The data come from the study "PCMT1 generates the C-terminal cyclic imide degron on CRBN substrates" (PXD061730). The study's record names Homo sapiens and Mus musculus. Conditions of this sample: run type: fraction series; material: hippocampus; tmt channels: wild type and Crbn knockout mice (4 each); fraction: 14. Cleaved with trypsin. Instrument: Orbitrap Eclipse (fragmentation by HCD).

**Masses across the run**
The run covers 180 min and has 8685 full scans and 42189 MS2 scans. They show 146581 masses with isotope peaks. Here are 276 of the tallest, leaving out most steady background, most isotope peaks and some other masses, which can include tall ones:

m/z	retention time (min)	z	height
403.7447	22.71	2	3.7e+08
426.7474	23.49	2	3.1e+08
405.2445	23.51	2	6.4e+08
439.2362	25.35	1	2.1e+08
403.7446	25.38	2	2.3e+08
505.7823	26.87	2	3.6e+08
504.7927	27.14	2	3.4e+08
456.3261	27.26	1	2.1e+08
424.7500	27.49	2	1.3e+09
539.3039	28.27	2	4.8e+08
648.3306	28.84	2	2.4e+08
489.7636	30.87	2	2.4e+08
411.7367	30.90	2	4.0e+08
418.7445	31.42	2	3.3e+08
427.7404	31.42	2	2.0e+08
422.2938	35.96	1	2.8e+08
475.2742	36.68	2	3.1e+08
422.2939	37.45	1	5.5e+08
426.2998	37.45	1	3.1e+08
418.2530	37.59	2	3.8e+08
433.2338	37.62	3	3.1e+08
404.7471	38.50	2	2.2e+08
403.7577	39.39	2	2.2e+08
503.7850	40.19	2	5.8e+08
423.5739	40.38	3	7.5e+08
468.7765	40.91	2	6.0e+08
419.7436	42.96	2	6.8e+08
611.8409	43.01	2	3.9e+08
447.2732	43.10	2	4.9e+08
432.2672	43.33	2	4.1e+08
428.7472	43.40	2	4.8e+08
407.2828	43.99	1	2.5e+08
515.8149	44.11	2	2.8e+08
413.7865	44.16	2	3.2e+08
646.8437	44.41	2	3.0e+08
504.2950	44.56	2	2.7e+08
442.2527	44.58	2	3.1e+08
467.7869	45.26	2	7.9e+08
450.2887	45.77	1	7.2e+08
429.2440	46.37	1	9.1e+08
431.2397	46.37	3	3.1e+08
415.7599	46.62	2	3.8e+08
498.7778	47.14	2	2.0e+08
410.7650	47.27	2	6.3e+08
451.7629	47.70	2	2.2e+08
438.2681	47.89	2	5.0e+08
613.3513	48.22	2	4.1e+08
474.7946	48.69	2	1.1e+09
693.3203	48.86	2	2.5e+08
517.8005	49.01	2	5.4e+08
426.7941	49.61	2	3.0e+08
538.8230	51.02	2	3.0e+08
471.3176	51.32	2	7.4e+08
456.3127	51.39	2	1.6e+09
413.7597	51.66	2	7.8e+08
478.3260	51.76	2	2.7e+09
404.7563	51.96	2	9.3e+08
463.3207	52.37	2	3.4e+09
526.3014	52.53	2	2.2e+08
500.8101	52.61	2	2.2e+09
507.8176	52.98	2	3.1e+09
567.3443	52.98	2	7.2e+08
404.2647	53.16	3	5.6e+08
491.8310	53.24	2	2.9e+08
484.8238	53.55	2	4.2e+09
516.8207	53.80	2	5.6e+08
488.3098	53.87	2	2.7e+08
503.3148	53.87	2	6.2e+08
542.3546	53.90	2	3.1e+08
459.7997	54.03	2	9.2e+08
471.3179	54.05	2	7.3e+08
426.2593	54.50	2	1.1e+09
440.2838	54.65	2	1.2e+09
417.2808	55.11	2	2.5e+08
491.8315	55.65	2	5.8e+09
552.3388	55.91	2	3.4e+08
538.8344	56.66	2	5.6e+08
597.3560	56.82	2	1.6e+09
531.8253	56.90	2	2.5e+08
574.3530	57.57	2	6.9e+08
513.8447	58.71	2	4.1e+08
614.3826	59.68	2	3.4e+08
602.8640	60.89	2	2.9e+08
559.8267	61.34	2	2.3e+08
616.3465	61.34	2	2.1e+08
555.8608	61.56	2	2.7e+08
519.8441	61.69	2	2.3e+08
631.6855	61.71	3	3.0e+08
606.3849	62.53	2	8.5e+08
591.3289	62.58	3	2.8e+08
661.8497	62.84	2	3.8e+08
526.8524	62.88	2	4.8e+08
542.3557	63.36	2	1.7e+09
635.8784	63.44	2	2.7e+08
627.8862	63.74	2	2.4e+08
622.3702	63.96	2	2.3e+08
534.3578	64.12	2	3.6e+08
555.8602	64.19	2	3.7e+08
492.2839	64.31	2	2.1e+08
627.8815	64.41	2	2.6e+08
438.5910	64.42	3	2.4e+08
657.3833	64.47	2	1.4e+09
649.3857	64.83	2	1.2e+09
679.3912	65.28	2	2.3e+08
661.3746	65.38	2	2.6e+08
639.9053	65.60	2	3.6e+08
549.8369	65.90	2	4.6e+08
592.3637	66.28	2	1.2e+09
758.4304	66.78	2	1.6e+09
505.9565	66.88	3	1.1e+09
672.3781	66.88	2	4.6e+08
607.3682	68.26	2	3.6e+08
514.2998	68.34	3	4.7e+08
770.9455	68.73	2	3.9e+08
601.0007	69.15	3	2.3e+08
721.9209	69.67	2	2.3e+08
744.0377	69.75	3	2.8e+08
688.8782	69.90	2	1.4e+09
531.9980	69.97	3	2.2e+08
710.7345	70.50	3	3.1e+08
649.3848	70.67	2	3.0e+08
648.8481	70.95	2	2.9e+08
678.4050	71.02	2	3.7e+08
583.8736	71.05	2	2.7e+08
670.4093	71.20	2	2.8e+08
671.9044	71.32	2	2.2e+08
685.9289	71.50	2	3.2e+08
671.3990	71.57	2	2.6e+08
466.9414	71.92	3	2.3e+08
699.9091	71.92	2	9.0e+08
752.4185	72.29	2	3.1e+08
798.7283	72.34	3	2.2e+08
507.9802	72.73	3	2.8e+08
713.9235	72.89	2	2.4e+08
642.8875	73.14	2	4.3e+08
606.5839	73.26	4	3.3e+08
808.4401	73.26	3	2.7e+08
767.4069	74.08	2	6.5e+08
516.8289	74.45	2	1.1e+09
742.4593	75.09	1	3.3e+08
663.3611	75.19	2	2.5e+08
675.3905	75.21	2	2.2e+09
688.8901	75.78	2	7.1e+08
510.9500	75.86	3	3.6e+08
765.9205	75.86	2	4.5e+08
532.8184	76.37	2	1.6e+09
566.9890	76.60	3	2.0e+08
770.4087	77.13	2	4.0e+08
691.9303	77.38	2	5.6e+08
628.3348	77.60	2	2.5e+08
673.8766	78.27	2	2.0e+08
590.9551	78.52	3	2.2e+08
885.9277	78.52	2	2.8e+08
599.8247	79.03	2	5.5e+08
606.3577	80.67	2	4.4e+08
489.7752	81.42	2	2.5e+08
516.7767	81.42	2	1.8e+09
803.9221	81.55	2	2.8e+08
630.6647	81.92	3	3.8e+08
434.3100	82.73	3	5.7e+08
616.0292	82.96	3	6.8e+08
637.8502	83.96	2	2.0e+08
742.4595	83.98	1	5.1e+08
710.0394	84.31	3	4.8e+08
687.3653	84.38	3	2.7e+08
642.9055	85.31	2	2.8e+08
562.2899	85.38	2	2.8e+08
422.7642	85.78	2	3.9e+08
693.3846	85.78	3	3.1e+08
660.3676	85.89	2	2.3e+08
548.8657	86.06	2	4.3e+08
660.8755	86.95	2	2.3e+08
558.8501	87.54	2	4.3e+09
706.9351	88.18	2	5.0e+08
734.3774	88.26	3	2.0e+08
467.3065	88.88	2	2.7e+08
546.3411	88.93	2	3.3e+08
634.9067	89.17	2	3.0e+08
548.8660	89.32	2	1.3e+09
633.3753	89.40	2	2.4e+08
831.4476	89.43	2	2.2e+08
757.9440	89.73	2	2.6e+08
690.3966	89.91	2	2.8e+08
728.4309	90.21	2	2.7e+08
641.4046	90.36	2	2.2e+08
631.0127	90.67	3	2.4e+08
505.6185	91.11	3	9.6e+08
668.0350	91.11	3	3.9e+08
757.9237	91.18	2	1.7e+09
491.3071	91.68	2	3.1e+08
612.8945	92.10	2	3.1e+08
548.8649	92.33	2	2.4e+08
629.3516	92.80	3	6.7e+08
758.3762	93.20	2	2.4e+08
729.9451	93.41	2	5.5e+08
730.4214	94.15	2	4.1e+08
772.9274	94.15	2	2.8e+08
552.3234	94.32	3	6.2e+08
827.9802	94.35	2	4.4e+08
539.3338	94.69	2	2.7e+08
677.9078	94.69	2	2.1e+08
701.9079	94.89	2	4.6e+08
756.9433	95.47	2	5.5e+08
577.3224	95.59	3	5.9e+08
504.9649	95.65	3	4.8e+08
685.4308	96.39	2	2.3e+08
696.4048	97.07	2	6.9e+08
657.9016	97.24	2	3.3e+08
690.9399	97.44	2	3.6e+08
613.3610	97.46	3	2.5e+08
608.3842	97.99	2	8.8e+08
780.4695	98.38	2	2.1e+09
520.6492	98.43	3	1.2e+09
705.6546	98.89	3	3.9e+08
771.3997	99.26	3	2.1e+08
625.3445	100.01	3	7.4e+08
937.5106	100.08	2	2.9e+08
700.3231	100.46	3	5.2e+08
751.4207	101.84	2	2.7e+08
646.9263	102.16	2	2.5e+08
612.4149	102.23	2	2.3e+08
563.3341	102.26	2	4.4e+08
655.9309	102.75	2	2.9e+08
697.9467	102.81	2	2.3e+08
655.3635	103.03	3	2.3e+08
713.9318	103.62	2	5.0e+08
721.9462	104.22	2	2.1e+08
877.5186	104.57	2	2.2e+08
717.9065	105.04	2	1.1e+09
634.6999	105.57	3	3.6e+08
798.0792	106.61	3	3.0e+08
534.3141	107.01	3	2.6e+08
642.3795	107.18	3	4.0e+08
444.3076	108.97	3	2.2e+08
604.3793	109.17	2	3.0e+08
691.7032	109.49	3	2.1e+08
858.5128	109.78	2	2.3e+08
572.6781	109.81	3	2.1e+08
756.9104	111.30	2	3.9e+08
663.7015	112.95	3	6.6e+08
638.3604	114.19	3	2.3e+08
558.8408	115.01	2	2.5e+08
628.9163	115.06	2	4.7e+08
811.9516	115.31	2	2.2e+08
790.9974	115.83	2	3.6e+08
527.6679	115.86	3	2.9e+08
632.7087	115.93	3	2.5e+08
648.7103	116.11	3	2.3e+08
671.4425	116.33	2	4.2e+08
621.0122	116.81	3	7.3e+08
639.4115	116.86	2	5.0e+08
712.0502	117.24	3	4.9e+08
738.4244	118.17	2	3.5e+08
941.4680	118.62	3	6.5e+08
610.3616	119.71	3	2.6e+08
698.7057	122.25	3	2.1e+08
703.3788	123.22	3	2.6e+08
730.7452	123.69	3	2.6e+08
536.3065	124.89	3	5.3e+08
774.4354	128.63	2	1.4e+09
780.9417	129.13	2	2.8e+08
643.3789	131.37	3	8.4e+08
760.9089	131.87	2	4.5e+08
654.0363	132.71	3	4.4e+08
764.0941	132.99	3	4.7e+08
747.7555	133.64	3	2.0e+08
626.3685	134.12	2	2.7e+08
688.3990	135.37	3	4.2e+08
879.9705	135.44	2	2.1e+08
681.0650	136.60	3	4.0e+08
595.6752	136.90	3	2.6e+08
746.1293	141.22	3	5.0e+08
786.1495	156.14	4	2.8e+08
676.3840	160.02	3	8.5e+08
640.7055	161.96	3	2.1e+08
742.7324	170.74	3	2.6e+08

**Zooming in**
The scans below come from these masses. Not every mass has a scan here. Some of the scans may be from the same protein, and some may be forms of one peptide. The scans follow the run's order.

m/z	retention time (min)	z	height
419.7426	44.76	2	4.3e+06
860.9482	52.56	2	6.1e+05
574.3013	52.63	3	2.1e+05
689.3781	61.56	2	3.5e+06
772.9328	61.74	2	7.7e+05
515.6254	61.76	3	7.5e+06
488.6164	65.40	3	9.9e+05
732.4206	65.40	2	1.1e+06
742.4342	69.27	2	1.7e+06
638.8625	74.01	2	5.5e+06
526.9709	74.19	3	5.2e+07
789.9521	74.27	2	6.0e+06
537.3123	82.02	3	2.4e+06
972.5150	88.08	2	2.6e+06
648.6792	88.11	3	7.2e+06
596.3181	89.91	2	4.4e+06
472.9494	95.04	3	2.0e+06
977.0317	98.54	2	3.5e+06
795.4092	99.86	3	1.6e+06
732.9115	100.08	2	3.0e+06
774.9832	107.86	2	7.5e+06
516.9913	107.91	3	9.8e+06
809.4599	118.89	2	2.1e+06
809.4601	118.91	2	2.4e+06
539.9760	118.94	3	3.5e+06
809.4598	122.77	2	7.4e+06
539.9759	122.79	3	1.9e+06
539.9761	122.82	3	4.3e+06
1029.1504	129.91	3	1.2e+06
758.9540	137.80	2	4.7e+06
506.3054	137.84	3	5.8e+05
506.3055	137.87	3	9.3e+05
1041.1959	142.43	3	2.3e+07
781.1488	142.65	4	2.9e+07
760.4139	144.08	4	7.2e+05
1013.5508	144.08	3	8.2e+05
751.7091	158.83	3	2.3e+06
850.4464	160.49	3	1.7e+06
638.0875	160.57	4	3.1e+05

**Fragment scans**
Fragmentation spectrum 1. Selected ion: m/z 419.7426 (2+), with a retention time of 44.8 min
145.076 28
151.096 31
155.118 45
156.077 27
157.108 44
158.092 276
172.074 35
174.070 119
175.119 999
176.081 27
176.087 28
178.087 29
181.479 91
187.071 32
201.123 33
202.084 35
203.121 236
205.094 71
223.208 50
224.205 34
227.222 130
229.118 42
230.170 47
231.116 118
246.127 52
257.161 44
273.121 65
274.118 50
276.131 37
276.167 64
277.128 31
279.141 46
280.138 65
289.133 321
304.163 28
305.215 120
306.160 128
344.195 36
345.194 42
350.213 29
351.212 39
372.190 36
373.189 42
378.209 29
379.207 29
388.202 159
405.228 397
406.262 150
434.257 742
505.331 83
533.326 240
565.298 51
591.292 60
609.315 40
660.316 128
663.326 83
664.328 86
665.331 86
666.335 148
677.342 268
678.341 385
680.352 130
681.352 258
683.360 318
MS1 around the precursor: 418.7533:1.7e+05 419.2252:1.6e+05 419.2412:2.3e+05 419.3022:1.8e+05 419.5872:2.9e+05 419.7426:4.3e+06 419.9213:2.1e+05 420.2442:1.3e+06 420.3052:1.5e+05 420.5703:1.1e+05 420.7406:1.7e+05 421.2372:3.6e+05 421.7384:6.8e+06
Fragment annotation: none made
Candidates: unassigned

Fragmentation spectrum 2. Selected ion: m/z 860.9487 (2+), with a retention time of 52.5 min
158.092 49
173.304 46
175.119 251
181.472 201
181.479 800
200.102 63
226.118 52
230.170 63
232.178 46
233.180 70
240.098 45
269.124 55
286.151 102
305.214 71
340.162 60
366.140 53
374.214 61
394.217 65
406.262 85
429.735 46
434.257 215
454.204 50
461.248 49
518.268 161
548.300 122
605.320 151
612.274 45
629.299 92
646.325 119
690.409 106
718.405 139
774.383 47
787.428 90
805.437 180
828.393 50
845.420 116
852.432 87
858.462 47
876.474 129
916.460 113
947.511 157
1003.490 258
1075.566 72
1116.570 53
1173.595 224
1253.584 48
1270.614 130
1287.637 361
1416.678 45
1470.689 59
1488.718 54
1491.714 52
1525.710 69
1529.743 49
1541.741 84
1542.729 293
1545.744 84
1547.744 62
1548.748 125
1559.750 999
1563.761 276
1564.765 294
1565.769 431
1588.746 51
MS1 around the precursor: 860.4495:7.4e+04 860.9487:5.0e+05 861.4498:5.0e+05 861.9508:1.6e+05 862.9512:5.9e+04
Fragment annotation:
ion	m/z
y1-17	158.092
y1	175.119
AQ internal	200.102
y2-17	286.151
cleaved tag	305.214
y3	374.214
a1	406.262
b1	434.257
y4	461.248
y5	518.268
b2	548.300
b3	605.320
y6-17	629.299
y6	646.325
a4	690.409
b4	718.405
y7	774.383
b5-18	787.428
b5	805.437
y8-17	828.393
y8	845.420
precursor-17(2+)	852.432
b6-18	858.462
b6	876.474
y9	916.460
b7	947.511
y10	1003.490
b8	1075.566
y11	1116.570
y12	1173.595
y13-17	1270.614
y13	1287.637
b13-17	1529.743
Candidates:
* [TMTpro]-ENGLSAAQQGSAQR	99%

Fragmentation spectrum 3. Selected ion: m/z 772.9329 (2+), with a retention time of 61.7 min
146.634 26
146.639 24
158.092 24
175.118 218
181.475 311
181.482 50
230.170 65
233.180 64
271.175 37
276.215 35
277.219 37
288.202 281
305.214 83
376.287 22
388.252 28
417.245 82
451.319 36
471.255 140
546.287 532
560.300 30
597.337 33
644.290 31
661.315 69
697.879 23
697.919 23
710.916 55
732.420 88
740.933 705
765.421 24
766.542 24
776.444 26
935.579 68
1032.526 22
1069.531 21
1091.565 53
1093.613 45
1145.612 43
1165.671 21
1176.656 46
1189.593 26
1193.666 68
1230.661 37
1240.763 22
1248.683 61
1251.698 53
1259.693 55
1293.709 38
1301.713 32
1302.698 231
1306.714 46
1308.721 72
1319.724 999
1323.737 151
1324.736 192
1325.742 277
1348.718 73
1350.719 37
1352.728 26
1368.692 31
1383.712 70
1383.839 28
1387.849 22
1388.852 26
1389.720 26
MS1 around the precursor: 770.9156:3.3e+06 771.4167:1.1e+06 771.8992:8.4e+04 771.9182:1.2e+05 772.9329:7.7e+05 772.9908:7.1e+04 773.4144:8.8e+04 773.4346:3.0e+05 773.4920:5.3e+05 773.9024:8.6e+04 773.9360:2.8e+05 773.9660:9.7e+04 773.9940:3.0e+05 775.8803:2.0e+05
Fragment annotation:
ion	m/z
y1-17	158.092
y1	175.118
y2-17	271.175
y2	288.202
cleaved tag	305.214
y3	417.245
y4	546.287
y5-17	644.290
y5	661.315
precursor-64(2+)	740.933
b3-64	935.579
y6	1093.613
b5-64	1193.666
b6-18	1352.728
Candidates:
* [TMTpro]-M[Oxidation]K[TMTpro]DEELR	99%

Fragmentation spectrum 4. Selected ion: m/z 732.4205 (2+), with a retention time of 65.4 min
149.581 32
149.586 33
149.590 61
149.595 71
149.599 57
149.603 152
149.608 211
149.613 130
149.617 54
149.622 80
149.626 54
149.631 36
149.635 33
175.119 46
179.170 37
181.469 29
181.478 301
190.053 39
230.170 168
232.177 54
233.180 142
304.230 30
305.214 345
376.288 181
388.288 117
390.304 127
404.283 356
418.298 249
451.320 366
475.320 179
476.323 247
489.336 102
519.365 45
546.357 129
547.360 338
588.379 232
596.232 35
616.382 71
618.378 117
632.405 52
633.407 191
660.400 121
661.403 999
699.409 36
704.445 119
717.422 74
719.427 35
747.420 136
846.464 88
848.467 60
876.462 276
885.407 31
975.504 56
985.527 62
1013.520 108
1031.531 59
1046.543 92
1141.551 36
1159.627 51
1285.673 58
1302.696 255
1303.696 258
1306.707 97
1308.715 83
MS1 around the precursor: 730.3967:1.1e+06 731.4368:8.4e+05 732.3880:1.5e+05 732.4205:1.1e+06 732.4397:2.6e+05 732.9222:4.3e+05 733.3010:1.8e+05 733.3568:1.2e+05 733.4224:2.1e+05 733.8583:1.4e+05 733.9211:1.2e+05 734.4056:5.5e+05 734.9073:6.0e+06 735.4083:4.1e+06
Fragment annotation:
ion	m/z
cleaved tag	305.214
a1	390.304
b1	418.298
y1	451.320
b2	489.336
y2	588.379
b3	618.378
y3-18	699.409
y3	717.422
a4	719.427
b4	747.420
y4	846.464
a5	848.467
b5	876.462
y5	975.504
a6	985.527
b6	1013.520
y6	1046.543
Candidates:
* [TMTpro]-LAEEEHK[TMTpro]	99%

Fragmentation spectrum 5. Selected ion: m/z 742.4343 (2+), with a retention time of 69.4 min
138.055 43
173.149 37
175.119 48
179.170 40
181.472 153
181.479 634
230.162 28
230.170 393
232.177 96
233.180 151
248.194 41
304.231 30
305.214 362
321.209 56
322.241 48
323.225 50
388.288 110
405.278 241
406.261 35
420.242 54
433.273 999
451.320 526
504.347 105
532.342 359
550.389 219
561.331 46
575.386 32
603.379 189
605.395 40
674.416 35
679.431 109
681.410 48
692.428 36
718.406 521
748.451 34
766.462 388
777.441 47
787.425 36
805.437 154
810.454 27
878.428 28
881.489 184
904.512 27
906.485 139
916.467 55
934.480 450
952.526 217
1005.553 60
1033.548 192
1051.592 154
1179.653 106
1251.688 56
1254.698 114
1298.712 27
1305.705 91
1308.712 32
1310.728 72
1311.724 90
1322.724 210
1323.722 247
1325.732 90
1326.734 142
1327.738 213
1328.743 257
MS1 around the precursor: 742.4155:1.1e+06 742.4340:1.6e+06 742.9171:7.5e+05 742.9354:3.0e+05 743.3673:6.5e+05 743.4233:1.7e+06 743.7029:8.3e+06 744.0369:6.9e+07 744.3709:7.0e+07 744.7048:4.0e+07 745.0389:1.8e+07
Fragment annotation:
ion	m/z
cleaved tag	305.214
a1	405.278
b1	433.273
y1	451.320
a2	504.347
b2	532.342
y2	550.389
a3	575.386
b3	603.379
y3	679.431
b4	718.406
y4-18	748.451
y4	766.462
a5	777.441
b5-18	787.425
b5	805.437
y5	881.489
a6	906.485
b6-18	916.467
b6	934.480
y6	952.526
a7	1005.553
b7	1033.548
y7	1051.592
Candidates:
* [TMTpro]-QVADSEVK[TMTpro]	99%

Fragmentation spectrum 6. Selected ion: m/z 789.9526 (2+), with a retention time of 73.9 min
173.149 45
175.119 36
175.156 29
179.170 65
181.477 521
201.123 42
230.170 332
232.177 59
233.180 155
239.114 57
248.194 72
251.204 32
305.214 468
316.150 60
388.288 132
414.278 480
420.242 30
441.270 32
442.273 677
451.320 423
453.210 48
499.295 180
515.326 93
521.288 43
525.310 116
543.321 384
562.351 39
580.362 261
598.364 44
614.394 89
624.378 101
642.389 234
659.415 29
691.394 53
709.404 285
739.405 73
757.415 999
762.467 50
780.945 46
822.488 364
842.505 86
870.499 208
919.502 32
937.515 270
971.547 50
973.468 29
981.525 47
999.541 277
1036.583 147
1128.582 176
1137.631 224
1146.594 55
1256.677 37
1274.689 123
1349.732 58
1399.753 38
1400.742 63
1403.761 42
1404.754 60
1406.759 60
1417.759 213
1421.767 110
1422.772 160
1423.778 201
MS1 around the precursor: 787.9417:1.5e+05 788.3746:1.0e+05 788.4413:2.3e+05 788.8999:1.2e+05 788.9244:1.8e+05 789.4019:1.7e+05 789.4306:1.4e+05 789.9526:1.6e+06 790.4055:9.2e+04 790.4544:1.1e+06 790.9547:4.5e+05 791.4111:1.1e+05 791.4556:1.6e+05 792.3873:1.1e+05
Fragment annotation:
ion	m/z
TV internal	201.123
cleaved tag	305.214
TVD internal	316.150
a1	414.278
b1	442.273
y1	451.320
a2	515.326
b2-18	525.310
b2	543.321
y2-18	562.351
y2	580.362
a3	614.394
b3-18	624.378
b3	642.389
y3-18	691.394
y3	709.404
b4-18	739.405
b4	757.415
precursor-18(2+)	780.945
y4	822.488
a5	842.505
b5	870.499
y5-18	919.502
y5	937.515
a6	971.547
b6-18	981.525
b6	999.541
y6	1036.583
b7	1128.582
y7	1137.631
Candidates:
* [TMTpro]-HTVDIEEK[TMTpro]	99%

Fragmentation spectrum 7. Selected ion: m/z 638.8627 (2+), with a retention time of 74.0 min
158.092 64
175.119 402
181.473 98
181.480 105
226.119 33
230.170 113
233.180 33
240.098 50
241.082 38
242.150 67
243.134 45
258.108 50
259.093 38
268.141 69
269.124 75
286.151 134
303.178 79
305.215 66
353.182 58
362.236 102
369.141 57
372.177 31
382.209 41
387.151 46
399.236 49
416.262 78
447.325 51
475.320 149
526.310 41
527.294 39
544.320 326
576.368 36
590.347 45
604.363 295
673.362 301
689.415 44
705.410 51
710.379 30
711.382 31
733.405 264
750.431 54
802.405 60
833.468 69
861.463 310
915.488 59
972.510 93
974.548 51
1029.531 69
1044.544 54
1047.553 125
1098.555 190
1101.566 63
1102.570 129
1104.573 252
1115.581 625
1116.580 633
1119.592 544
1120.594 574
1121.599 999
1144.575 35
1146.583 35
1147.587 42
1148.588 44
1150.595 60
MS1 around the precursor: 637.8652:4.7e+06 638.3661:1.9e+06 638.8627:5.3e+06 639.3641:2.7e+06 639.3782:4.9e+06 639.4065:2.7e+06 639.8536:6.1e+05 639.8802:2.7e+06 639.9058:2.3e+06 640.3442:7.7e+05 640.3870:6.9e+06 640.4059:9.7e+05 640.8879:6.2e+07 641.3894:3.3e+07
Fragment annotation:
ion	m/z
y1-17	158.092
y1	175.119
y2-17	286.151
y2	303.178
cleaved tag	305.215
b1	362.236
EEQ-18 internal	369.141
LEE internal	372.177
EEQ internal	387.151
y3-17	399.236
y3	416.262
a2	447.325
b2	475.320
y4-18	526.310
y4-17	527.294
y4	544.320
a3	576.368
b3	604.363
y5	673.362
a4	705.410
b4	733.405
y6	802.405
a5	833.468
b5	861.463
y7	915.488
b6	974.548
Candidates:
* [TMTpro]-GLEEQLQR	99%

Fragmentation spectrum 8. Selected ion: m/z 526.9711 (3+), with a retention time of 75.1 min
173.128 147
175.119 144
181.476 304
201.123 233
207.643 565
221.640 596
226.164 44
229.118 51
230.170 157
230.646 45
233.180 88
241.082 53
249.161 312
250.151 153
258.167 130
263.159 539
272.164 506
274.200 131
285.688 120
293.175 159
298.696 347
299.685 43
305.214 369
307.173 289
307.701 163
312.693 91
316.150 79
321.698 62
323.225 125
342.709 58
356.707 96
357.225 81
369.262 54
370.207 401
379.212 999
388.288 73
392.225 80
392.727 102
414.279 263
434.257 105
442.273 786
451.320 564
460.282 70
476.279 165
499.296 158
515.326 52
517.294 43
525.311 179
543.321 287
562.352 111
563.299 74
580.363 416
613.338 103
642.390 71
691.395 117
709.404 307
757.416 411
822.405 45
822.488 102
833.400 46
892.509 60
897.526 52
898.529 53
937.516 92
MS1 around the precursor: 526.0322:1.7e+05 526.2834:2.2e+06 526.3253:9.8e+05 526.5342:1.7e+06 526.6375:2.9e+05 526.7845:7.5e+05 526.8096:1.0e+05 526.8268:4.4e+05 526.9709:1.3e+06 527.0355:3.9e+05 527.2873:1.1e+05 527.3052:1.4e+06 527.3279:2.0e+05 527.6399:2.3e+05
The same neutral mass as scan 6, in a different charge state. The peaks in common include that scan's b2, b3, b4, y1, y2, y3, y4 and y5.
Fragment annotation:
ion	m/z
TV-28 internal	173.128
TV internal	201.123
b1(2+)	221.640
y1(2+)	226.164
DI internal	229.118
b2-18(2+)	263.159
b2(2+)	272.164
cleaved tag	305.214
b3-18(2+)	312.693
TVD internal	316.150
b3(2+)	321.698
b4-18(2+)	370.207
b4(2+)	379.212
a1	414.279
b1	442.273
y1	451.320
a2	515.326
b2-18	525.311
b2	543.321
y2-18	562.352
y2	580.363
b3	642.390
y3-18	691.395
y3	709.404
b4	757.416
y4	822.488
y5	937.516
Candidates:
* [TMTpro]-HTVDIEEK[TMTpro]	99%

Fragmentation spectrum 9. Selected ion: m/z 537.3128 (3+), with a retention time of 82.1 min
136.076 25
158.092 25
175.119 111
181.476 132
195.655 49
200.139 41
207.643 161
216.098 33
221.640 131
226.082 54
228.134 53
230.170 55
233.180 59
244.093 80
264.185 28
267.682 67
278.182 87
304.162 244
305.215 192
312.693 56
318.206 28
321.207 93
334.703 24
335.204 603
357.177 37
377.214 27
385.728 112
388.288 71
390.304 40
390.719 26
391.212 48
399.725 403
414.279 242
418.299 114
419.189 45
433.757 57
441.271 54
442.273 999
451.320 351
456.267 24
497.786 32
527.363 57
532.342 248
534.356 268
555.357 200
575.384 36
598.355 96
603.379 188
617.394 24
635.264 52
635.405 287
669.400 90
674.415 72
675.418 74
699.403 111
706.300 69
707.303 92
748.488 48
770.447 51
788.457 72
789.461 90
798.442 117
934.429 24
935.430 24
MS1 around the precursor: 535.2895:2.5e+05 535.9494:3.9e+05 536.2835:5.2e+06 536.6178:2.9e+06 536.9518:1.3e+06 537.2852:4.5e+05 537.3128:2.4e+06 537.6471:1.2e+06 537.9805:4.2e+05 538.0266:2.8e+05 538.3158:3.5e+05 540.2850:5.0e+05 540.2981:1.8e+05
Fragment annotation:
ion	m/z
IN-28 internal	200.139
NE-28 internal	216.098
b1(2+)	221.640
NE-18 internal	226.082
IN internal	228.134
NE internal	244.093
b2(2+)	278.182
cleaved tag	305.215
b3(2+)	335.204
INE internal	357.177
b4-18(2+)	390.719
b4-17(2+)	391.212
b4(2+)	399.725
a1	414.279
b1	442.273
y1	451.320
b5(2+)	456.267
b6-18(2+)	497.786
a2	527.363
y2-64	534.356
b2	555.357
y2	598.355
y3-64	635.405
b3	669.400
y3	699.403
y4-64	748.488
a4	770.447
b4	798.442
Candidates:
* [TMTpro]-HINELTM[Oxidation]K[TMTpro]	99%

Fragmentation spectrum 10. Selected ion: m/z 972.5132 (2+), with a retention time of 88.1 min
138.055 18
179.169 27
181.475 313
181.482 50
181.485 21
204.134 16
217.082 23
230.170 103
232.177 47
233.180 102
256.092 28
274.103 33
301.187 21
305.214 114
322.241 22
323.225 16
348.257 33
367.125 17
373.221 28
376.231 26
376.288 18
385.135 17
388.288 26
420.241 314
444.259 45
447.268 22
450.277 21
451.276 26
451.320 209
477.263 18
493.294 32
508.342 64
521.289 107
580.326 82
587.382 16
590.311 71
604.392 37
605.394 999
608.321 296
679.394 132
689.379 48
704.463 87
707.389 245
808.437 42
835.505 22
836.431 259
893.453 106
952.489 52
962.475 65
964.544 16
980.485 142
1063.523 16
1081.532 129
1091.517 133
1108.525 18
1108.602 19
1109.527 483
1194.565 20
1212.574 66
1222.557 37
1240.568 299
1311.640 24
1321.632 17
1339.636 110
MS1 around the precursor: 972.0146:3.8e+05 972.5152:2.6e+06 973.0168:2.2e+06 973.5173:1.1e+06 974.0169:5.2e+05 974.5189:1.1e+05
Fragment annotation:
ion	m/z
SE internal	217.082
EGS-18 internal	256.092
EGS internal	274.103
cleaved tag	305.214
b1	420.241
y1	451.320
a2	493.294
y2	508.342
b2	521.289
a3	580.326
y3-18	587.382
b3-18	590.311
y3	605.394
b3	608.321
a4	679.394
b4-18	689.379
y4	704.463
b4	707.389
a5	808.437
y5	835.505
b5	836.431
b6	893.453
a7	952.489
b7-18	962.475
y6	964.544
b7	980.485
a8	1081.532
b8-18	1091.517
y8	1108.602
b8	1109.527
a9	1212.574
b9-18	1222.557
b9	1240.568
a10	1311.640
b10-18	1321.632
b10	1339.636
Candidates:
* [TMTpro]-DTSVEGSEMVPGK[TMTpro]	99%

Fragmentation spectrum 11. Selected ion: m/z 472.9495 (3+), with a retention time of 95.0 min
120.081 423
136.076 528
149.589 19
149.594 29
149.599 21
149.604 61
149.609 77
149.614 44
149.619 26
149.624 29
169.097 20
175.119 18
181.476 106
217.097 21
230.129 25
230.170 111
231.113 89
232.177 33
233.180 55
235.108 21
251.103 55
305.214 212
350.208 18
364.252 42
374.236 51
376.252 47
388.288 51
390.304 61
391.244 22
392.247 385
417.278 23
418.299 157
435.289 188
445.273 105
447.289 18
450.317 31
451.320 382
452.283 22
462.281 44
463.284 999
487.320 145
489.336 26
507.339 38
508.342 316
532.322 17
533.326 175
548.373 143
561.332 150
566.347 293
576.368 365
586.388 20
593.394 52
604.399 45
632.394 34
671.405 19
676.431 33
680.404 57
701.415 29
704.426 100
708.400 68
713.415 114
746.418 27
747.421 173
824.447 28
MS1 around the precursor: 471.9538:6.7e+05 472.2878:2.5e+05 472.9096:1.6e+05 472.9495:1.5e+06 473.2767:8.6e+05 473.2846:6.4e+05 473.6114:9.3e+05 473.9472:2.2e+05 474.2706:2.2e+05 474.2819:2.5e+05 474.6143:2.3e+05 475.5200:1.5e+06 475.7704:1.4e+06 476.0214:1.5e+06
Fragment annotation:
ion	m/z
imm F	120.081
cleaved tag	305.214
a1	364.252
b1	392.247
a2	435.289
b2-18	445.273
y1	451.320
b2	463.284
a3	548.373
y2	566.347
b3	576.368
a4	676.431
b4	704.426
y3	713.415
y4-17	824.447
Candidates:
* [TMTpro]-SALQFDK[TMTpro]	98%

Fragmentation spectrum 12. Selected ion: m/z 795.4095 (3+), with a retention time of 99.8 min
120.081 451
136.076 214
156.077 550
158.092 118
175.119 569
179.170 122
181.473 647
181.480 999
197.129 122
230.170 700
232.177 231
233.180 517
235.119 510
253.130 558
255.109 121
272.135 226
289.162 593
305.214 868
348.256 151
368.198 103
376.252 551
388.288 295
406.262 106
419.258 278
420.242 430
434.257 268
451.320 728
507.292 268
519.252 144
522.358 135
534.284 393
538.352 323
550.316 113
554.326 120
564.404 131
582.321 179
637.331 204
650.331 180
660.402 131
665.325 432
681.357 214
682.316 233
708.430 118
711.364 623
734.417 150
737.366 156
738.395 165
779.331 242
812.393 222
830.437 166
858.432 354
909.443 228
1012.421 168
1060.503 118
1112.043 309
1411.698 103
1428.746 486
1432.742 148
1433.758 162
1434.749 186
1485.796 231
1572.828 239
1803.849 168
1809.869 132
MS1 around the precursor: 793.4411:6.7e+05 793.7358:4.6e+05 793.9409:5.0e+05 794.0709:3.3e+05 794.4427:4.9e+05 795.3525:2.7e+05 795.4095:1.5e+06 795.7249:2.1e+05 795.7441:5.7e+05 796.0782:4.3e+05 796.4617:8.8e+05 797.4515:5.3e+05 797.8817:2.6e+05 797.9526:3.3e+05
Fragment annotation:
ion	m/z
imm F	120.081
imm Y	136.076
y1-17	158.092
y1	175.119
y2-17	272.135
y2	289.162
cleaved tag	305.214
b1	420.242
y4	519.252
b2	534.284
a3	637.331
b3	665.325
y5	682.316
b8(2+)	738.395
y6-17	779.331
b4	812.393
y7	909.443
y10	1485.796
y11	1572.828
Candidates:
* [TMTpro]-DNMFSGSK[TMTpro]INYTENR	99%

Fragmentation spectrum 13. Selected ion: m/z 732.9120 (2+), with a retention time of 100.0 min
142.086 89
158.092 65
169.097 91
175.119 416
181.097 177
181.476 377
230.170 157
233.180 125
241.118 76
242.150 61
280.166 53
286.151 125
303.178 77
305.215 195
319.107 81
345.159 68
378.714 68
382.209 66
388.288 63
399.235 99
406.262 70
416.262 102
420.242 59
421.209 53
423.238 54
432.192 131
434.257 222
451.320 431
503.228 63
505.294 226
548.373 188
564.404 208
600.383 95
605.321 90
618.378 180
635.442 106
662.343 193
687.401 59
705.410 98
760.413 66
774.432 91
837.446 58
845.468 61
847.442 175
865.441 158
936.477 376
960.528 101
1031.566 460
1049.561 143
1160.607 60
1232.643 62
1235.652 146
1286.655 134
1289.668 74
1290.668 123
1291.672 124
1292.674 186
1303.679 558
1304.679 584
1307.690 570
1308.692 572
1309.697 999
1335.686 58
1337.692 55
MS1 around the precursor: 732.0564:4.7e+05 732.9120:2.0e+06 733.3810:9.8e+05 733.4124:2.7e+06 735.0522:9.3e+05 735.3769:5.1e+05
Fragment annotation:
ion	m/z
y1-17	158.092
y1	175.119
y2-17	286.151
y2	303.178
cleaved tag	305.215
SC[Carbamidomethyl]A internal	319.107
C[Carbamidomethyl]AI internal	345.159
y3-17	399.235
a1	406.262
y3	416.262
ALSC[Carbamidomethyl] internal	432.192
b1	434.257
b2	505.294
y5	600.383
b3	618.378
b4-18	687.401
b4	705.410
y6	760.413
a5	837.446
y7	847.442
b5	865.441
b6	936.477
y8	960.528
y9	1031.566
b7	1049.561
Candidates:
* [TMTpro]-EALSC[Carbamidomethyl]AILQR	99%

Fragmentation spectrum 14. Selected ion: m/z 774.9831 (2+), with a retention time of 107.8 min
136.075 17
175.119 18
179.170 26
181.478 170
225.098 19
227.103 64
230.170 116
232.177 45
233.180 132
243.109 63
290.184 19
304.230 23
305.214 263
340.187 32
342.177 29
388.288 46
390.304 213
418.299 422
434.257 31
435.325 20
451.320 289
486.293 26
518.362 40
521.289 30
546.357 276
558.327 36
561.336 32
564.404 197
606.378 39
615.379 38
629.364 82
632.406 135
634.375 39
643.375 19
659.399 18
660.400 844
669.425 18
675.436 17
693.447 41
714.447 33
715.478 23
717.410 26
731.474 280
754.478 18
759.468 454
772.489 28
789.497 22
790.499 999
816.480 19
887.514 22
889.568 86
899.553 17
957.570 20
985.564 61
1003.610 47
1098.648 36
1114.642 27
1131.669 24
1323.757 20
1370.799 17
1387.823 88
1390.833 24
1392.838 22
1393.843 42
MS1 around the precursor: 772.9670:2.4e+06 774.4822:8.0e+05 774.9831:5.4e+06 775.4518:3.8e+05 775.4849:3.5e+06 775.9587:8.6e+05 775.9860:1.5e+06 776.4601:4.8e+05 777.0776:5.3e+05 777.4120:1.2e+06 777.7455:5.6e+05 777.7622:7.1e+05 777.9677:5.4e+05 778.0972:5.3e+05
Fragment annotation:
ion	m/z
PE internal	227.103
QN internal	243.109
cleaved tag	305.214
PEL internal	340.187
QNV internal	342.177
a1	390.304
b1	418.299
y1	451.320
a2	518.362
b2	546.357
y2	564.404
a3	632.406
b3-17	643.375
b3	660.400
y3-18	675.436
y3	693.447
a4	731.474
b4	759.468
y4-18	772.489
y4	790.499
y5	889.568
a6	957.570
b6	985.564
y6	1003.610
b7	1098.648
y7-17	1114.642
y7	1131.669
Candidates:
* [TMTpro]-LQNVPELK[TMTpro]	99%

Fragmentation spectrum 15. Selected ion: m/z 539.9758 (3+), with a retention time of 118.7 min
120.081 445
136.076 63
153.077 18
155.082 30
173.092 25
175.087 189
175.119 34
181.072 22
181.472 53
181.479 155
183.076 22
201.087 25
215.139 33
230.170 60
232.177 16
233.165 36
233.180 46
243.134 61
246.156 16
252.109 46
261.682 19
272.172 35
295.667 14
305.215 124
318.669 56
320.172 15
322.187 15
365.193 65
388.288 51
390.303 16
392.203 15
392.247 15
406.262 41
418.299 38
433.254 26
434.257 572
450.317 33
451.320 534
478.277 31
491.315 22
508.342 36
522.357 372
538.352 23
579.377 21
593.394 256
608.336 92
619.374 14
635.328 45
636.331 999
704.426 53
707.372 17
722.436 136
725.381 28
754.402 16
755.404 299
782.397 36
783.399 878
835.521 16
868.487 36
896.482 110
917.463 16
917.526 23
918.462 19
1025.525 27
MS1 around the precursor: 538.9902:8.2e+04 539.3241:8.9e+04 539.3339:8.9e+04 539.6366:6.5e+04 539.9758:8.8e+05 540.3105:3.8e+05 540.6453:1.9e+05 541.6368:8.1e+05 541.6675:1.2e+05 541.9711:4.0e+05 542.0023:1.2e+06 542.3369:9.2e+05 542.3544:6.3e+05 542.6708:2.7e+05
Fragment annotation:
ion	m/z
imm F	120.081
EA-28 internal	173.092
EA-18 internal	183.076
EA internal	201.087
LE-28 internal	215.139
LE internal	243.134
y2(2+)	261.682
cleaved tag	305.215
a1	406.262
b1	434.257
y1	451.320
y2	522.357
y3	593.394
a2	608.336
b2	636.331
y4-18	704.426
y4	722.436
a3	755.404
b3	783.399
y5	835.521
a4	868.487
b4	896.482
b5	1025.525
Candidates:
* [TMTpro]-EW[Oxidation]FLEAAK[TMTpro]	90%

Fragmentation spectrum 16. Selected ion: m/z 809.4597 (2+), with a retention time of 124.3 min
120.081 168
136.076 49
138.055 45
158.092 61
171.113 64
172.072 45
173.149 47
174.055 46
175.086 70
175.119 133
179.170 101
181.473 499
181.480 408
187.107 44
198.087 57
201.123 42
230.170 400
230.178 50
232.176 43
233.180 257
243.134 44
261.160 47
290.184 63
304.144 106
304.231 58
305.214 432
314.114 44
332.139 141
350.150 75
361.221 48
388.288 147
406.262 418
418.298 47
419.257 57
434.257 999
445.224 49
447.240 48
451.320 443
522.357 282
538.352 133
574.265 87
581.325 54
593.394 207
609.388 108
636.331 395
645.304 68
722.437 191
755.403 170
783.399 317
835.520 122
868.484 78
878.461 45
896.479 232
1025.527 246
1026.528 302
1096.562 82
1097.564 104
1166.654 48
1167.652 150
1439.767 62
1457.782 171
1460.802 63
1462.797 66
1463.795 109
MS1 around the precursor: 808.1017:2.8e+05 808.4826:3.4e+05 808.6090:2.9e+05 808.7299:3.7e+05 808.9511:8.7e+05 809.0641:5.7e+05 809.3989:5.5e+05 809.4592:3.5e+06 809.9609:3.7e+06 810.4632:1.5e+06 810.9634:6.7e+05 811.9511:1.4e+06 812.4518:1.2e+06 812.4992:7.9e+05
Same neutral mass as scan 15, at another charge, but 6 min later. The peaks in common include scan 15's b3, b4, b5, y1, y2, y3, y4 and y5.
Fragment annotation:
ion	m/z
imm F	120.081
LE internal	243.134
FL internal	261.160
cleaved tag	305.214
W[Oxidation]F internal	350.150
a1	406.262
b1	434.257
y1	451.320
y2	522.357
y3	593.394
b2	636.331
y4	722.437
a3	755.403
b3	783.399
y5	835.520
a4	868.484
b4	896.479
b5	1025.527
b5 isotope	1026.528
b6	1096.562
b6 isotope	1097.564
y7-18	1166.654
Candidates:
* [TMTpro]-EW[Oxidation]FLEAAK[TMTpro]	90%

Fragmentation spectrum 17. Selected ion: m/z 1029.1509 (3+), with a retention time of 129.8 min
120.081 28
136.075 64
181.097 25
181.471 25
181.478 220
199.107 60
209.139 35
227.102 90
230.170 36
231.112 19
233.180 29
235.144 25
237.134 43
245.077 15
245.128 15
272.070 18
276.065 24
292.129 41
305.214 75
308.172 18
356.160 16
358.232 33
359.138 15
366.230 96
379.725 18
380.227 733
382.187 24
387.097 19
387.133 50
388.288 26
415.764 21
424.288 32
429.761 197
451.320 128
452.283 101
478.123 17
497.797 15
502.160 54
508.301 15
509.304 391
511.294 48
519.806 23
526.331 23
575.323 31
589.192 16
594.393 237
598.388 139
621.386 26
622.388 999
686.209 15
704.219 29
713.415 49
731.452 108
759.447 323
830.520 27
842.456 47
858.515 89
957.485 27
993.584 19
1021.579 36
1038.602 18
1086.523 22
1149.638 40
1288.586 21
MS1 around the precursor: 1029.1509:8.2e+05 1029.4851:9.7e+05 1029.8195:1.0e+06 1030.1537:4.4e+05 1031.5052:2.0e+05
Fragment annotation:
ion	m/z
imm F	120.081
imm Y	136.075
PE-28 internal	199.107
HV-28 internal	209.139
PE internal	227.102
HV internal	237.134
DE internal	245.077
FP internal	245.128
C[Carbamidomethyl]D internal	276.065
YQ internal	292.129
cleaved tag	305.214
GIH internal	308.172
b4(2+)	380.227
PEC[Carbamidomethyl] internal	387.133
a1	424.288
b5(2+)	429.761
y1	451.320
b1	452.283
C[Carbamidomethyl]DSD internal	478.123
PEC[Carbamidomethyl]D internal	502.160
b2	509.304
b6(2+)	511.294
b7(2+)	575.323
PEC[Carbamidomethyl]DS internal	589.192
a3	594.393
y2	598.388
b3	622.388
PEC[Carbamidomethyl]DSD internal	704.219
y3	713.415
a4	731.452
b4	759.447
a5	830.520
y4	842.456
b5	858.515
y5	957.485
a6	993.584
b6	1021.579
y6	1086.523
b7	1149.638
y8	1288.586
Candidates:
* [TMTpro]-FGIHVYQFPEC[Carbamidomethyl]DSDEDEDFK[TMTpro]	99%

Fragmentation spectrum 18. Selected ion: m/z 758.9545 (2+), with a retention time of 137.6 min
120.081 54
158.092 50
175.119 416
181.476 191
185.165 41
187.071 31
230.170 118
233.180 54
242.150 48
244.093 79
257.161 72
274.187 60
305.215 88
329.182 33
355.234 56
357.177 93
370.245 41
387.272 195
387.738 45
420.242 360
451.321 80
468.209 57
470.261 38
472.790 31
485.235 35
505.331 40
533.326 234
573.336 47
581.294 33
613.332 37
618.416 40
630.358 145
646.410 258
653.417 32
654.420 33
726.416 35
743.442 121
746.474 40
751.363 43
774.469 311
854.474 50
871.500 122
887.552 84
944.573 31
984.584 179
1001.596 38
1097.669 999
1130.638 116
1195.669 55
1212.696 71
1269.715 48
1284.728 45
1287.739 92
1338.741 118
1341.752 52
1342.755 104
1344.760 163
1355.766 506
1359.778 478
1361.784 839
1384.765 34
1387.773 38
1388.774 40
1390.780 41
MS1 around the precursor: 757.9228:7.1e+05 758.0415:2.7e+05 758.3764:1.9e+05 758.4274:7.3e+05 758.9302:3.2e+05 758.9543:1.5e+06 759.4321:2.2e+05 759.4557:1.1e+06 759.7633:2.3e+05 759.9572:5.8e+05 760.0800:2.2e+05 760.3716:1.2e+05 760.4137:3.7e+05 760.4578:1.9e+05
Fragment annotation:
ion	m/z
y1-17	158.092
y1	175.119
GE internal	187.071
LQ internal	242.150
GGE internal	244.093
y2-17	257.161
y2	274.187
cleaved tag	305.215
LLQ internal	355.234
LGGE internal	357.177
y3-17	370.245
y3	387.272
b1	420.242
a2	505.331
b2	533.326
y5	573.336
y6-17	613.332
a3	618.416
y6	630.358
b3	646.410
y7-17	726.416
y7	743.442
a4	746.474
b4	774.469
y8-17	854.474
y8	871.500
b5	887.552
b6	944.573
y9	984.584
b7	1001.596
y10	1097.669
b8	1130.638
Candidates:
* [TMTpro]-DLLQLGGELVR	99%

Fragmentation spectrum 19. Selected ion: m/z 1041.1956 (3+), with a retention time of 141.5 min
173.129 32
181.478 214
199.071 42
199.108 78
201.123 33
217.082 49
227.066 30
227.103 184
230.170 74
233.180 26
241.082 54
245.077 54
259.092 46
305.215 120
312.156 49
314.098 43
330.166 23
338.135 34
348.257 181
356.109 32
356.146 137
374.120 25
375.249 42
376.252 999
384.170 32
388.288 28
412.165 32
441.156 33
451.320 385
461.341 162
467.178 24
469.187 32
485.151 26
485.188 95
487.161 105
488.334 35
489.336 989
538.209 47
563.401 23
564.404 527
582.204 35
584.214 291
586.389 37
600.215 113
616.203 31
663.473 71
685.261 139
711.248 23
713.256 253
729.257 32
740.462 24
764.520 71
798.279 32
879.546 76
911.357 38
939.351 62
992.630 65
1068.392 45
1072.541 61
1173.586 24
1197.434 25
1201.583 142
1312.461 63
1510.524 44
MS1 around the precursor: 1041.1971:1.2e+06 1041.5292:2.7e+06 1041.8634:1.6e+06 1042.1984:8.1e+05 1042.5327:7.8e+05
Fragment annotation:
ion	m/z
SI-28 internal	173.129
ES-18 internal	199.071
EP-28 internal	199.108
SI internal	201.123
ES internal	217.082
DE-18 internal	227.066
EP internal	227.103
EE-18 internal	241.082
DE internal	245.077
EE internal	259.092
cleaved tag	305.215
ESI-18 internal	312.156
ESI internal	330.166
EPE-18 internal	338.135
a1	348.257
EED-18 internal	356.109
EPE internal	356.146
EED internal	374.120
b1	376.252
PPGC[Carbamidomethyl] internal	412.165
y1	451.320
a2	461.341
PPGC[Carbamidomethyl]G internal	469.187
EPEE internal	485.188
PGC[Carbamidomethyl]GD internal	487.161
b2	489.336
y2	564.404
PPGC[Carbamidomethyl]GD internal	584.214
b3	586.389
PEEED internal	600.215
PGC[Carbamidomethyl]GDE internal	616.203
y3	663.473
PEEEDE internal	729.257
b5	740.462
y4	764.520
y5	879.546
y6	992.630
b8	1072.541
a9	1173.586
b9	1201.583
Candidates:
* [TMTpro]-AIPPGC[Carbamidomethyl]GDEPEEEDESILDTVIK[TMTpro]	99%

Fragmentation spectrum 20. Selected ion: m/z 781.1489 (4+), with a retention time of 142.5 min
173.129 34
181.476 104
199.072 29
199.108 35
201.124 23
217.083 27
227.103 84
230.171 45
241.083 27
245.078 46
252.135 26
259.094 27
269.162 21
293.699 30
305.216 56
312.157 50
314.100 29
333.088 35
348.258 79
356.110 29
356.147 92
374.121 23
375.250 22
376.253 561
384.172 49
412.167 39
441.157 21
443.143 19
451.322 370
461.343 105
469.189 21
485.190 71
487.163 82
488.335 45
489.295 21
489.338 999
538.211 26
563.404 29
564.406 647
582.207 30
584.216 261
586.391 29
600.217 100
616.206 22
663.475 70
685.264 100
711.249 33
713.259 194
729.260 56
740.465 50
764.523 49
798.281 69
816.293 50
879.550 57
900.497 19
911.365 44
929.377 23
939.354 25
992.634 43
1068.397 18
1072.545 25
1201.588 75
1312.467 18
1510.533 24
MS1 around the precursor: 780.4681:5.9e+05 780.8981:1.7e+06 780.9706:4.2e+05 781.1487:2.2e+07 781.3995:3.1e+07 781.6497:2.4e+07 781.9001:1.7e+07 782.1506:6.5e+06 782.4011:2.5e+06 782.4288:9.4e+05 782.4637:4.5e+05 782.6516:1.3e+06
The same neutral mass as scan 19, at another charge. The peaks in common include scan 19's b8, b9, y1, y2, y3, y4, y5 and y6.
Fragment annotation:
ion	m/z
SI-28 internal	173.129
ES-18 internal	199.072
EP-28 internal	199.108
SI internal	201.124
ES internal	217.083
EP internal	227.103
EE-18 internal	241.083
DE internal	245.078
PPG internal	252.135
EE internal	259.094
cleaved tag	305.216
C[Carbamidomethyl]GD internal	333.088
a1	348.258
EED-18 internal	356.110
EPE internal	356.147
EED internal	374.121
b1	376.253
PPGC[Carbamidomethyl] internal	412.167
y1	451.322
a2	461.343
PPGC[Carbamidomethyl]G internal	469.189
EPEE internal	485.190
PGC[Carbamidomethyl]GD internal	487.163
b2	489.338
y2	564.406
PPGC[Carbamidomethyl]GD internal	584.216
b3	586.391
PEEED internal	600.217
PGC[Carbamidomethyl]GDE internal	616.206
y3	663.475
PEEEDE internal	729.260
b5	740.465
y4	764.523
y5	879.550
b6	900.497
y6	992.634
b8	1072.545
b9	1201.588
Candidates:
* [TMTpro]-AIPPGC[Carbamidomethyl]GDEPEEEDESILDTVIK[TMTpro]	99%

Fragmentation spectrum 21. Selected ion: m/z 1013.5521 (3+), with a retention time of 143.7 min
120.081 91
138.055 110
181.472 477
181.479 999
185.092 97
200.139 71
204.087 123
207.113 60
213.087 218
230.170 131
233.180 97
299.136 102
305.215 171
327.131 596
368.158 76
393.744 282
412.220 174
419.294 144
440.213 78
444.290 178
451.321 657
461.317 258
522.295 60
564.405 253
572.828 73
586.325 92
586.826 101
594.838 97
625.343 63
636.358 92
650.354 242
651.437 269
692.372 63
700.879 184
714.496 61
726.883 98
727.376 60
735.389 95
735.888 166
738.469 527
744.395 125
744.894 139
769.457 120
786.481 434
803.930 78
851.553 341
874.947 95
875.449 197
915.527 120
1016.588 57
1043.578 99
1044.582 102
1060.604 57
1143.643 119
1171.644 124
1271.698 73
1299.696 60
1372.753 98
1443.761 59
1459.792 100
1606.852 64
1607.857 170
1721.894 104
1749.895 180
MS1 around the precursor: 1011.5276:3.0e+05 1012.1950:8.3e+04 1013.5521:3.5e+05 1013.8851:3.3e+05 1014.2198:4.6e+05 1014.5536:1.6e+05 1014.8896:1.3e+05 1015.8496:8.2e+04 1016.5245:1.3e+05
Fragment annotation:
ion	m/z
imm F	120.081
PD-28 internal	185.092
PD internal	213.087
cleaved tag	305.215
NPD internal	327.131
b4(2+)	393.744
PDNI internal	440.213
y1	451.321
b1	461.317
b6(2+)	522.295
y2	564.405
b7(2+)	586.325
b7(2+) isotope	586.826
b8(2+)	650.354
y3	651.437
b9(2+)	700.879
b10-18(2+)	735.389
b10-18(2+) isotope	735.888
y4	738.469
b10(2+)	744.395
b10(2+) isotope	744.894
b4-17	769.457
b4	786.481
y5	851.553
b12(2+)	874.947
b12(2+) isotope	875.449
b5	915.527
b6	1043.578
b6 isotope	1044.582
a7	1143.643
b7	1171.644
a8	1271.698
b8	1299.696
Candidates:
* [TMTpro]-RPLDEQQQTSFNPDNIISSLK[TMTpro]	99%

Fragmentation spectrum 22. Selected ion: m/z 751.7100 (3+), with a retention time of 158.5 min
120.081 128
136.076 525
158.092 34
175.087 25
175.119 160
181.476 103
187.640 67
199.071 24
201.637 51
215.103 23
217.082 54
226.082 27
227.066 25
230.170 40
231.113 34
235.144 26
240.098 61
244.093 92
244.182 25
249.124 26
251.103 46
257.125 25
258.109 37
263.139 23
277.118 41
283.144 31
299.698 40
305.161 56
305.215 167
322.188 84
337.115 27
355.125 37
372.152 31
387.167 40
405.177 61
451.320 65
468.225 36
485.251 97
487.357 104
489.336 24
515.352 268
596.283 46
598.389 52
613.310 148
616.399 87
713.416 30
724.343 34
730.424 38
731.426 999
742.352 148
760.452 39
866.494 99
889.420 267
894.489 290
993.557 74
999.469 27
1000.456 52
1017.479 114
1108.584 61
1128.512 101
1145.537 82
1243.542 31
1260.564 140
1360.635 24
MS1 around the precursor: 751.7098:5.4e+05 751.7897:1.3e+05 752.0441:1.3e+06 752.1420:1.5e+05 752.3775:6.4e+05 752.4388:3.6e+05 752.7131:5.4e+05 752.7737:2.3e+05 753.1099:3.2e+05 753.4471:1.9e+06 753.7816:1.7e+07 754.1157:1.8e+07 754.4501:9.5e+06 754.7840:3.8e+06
Fragment annotation:
ion	m/z
imm F	120.081
imm Y	136.076
y1-17	158.092
y1	175.119
TD-18 internal	199.071
VD internal	215.103
TD internal	217.082
YV-28 internal	235.144
EQ-18 internal	240.098
DQ internal	244.093
FE-28 internal	249.124
QQ internal	257.125
EQ internal	258.109
YV internal	263.139
FE internal	277.118
y2-17	305.161
cleaved tag	305.215
y2	322.188
DQQ internal	372.152
QFE-18 internal	387.167
QFE internal	405.177
y3-17	468.225
y3	485.251
a2	487.357
b2	515.352
y4-17	596.283
b3-18	598.389
y4	613.310
b3	616.399
b4-18	713.416
y5-18	724.343
b4	731.426
y5	742.352
a5	866.494
y6	889.420
b5	894.489
b6	993.557
y7-18	999.469
y7-17	1000.456
y7	1017.479
b7	1108.584
y8-17	1128.512
y8	1145.537
y9-17	1243.542
y9	1260.564
Candidates:
* [TMTpro]-PITDYVDQQFEQYFR	99%

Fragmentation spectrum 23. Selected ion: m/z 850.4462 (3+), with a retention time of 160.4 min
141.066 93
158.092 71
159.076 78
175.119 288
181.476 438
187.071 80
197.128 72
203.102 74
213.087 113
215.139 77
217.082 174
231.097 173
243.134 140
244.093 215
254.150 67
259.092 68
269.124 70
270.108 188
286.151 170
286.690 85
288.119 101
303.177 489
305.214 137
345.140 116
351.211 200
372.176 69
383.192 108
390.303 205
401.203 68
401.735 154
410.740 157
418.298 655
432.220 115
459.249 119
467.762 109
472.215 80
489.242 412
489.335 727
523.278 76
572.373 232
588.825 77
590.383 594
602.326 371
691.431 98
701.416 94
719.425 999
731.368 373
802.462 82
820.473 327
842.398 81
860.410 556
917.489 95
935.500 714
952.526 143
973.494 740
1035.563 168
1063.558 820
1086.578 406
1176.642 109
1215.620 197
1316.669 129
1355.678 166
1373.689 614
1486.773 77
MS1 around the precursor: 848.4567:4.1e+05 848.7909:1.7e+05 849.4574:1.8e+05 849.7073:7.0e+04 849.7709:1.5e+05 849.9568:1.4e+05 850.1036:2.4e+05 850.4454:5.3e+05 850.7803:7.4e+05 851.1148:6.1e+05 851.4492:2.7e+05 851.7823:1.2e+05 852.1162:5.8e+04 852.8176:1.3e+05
Fragment annotation:
ion	m/z
GT-18 internal	141.066
y1-17	158.092
GT internal	159.076
y1	175.119
GE internal	187.071
TE-28 internal	203.102
TE-18 internal	213.087
EI-28 internal	215.139
TD internal	217.082
TE internal	231.097
EI internal	243.134
DQ internal	244.093
EE internal	259.092
GTE-18 internal	270.108
y2-17	286.151
GTE internal	288.119
y2	303.177
cleaved tag	305.214
TDQ internal	345.140
IEE internal	372.176
a1	390.303
IGTE internal	401.203
b1	418.298
y3	432.220
y4-17	472.215
y4	489.242
b2	489.335
b3-18	572.373
b3	590.383
y5	602.326
a4	691.431
b4-18	701.416
b4	719.425
y6	731.368
b5-18	802.462
b5	820.473
y7-18	842.398
y7	860.410
b6-18	917.489
b6	935.500
y8	973.494
a7	1035.563
b7	1063.558
y9	1086.578
b8	1176.642
y10	1215.620
y11	1316.669
y12-18	1355.678
y12	1373.689
y13	1486.773
Candidates:
* [TMTpro]-IATETDQIGTEIIEELGEQR	99%

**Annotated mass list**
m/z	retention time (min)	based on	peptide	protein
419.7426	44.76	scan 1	unknown	-
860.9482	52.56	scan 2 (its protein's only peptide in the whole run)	[TMTpro]-ENGLSAAQQGSAQR	Spire1 (rests on one peptide)
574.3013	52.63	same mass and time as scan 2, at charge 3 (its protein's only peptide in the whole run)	[TMTpro]-ENGLSAAQQGSAQR	Spire1 (rests on one peptide)
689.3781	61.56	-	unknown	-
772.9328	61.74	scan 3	[TMTpro]-M[Oxidation]K[TMTpro]DEELR	Septin5
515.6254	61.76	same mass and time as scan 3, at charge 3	[TMTpro]-M[Oxidation]K[TMTpro]DEELR	Septin5
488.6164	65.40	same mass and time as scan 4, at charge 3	[TMTpro]-LAEEEHK[TMTpro]	Fkbp4
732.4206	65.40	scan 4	[TMTpro]-LAEEEHK[TMTpro]	Fkbp4
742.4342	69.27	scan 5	[TMTpro]-QVADSEVK[TMTpro]	Crocc
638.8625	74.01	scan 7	[TMTpro]-GLEEQLQR	Crocc
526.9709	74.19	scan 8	[TMTpro]-HTVDIEEK[TMTpro]	Septin5
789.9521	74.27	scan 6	[TMTpro]-HTVDIEEK[TMTpro]	Septin5
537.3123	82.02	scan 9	[TMTpro]-HINELTM[Oxidation]K[TMTpro]	Tbc1d17
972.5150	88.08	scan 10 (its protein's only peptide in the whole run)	[TMTpro]-DTSVEGSEMVPGK[TMTpro]	Rcc1 (rests on one peptide)
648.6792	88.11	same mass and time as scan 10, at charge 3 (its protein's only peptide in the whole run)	[TMTpro]-DTSVEGSEMVPGK[TMTpro]	Rcc1 (rests on one peptide)
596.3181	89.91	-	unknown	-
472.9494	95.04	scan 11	[TMTpro]-SALQFDK[TMTpro]	Crocc
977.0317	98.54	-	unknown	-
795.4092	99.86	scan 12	[TMTpro]-DNMFSGSK[TMTpro]INYTENR	Gpi
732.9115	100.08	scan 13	[TMTpro]-EALSC[Carbamidomethyl]AILQR	Crocc
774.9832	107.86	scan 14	[TMTpro]-LQNVPELK[TMTpro]	Tbc1d17
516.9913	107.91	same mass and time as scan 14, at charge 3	[TMTpro]-LQNVPELK[TMTpro]	Tbc1d17
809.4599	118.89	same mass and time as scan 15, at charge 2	[TMTpro]-EW[Oxidation]FLEAAK[TMTpro]	Gpi
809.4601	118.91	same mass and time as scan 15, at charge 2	[TMTpro]-EW[Oxidation]FLEAAK[TMTpro]	Gpi
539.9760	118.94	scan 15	[TMTpro]-EW[Oxidation]FLEAAK[TMTpro]	Gpi
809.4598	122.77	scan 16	[TMTpro]-EW[Oxidation]FLEAAK[TMTpro]	Gpi
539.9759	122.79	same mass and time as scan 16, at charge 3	[TMTpro]-EW[Oxidation]FLEAAK[TMTpro]	Gpi
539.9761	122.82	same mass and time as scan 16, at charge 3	[TMTpro]-EW[Oxidation]FLEAAK[TMTpro]	Gpi
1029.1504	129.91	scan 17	[TMTpro]-FGIHVYQFPEC[Carbamidomethyl]DSDEDEDFK[TMTpro]	Septin5
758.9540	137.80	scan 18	[TMTpro]-DLLQLGGELVR	Crocc
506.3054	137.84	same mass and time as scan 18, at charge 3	[TMTpro]-DLLQLGGELVR	Crocc
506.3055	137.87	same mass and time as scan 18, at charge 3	[TMTpro]-DLLQLGGELVR	Crocc
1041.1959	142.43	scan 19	[TMTpro]-AIPPGC[Carbamidomethyl]GDEPEEEDESILDTVIK[TMTpro]	Cplx1
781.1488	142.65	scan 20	[TMTpro]-AIPPGC[Carbamidomethyl]GDEPEEEDESILDTVIK[TMTpro]	Cplx1
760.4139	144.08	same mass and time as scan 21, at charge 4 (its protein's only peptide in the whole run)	[TMTpro]-RPLDEQQQTSFNPDNIISSLK[TMTpro]	Tgfbrap1 (rests on one peptide)
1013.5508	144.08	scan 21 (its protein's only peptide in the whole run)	[TMTpro]-RPLDEQQQTSFNPDNIISSLK[TMTpro]	Tgfbrap1 (rests on one peptide)
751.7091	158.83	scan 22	[TMTpro]-PITDYVDQQFEQYFR	Septin5
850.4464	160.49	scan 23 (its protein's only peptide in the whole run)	[TMTpro]-IATETDQIGTEIIEELGEQR	Vti1b (rests on one peptide)
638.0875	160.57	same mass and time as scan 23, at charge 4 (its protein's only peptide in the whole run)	[TMTpro]-IATETDQIGTEIIEELGEQR	Vti1b (rests on one peptide)

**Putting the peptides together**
- Scans 3, 6, 8, 17 and 22: 4 peptides of Septin-5 (Septin5, Q9Z2Q6). These scans cover residues 91-98, 124-138, 213-232 and 347-353 of its 369 residues.
- Scans 5, 7, 11, 13 and 18: 5 peptides of Rootletin (Crocc, Q8CJ40). These scans cover residues 322-332, 566-573, 688-697, 1685-1692 and 1860-1866 of its 2009 residues.
- Scans 9 and 14: 2 peptides of TBC1 domain family member 17 (Tbc1d17, Q8BYH7). These scans cover residues 296-303 and 554-561 of its 645 residues.
- Scans 12, 15 and 16: 2 peptides of Glucose-6-phosphate isomerase (Gpi, P06745). These scans cover residues 82-96 and 227-234 of its 558 residues.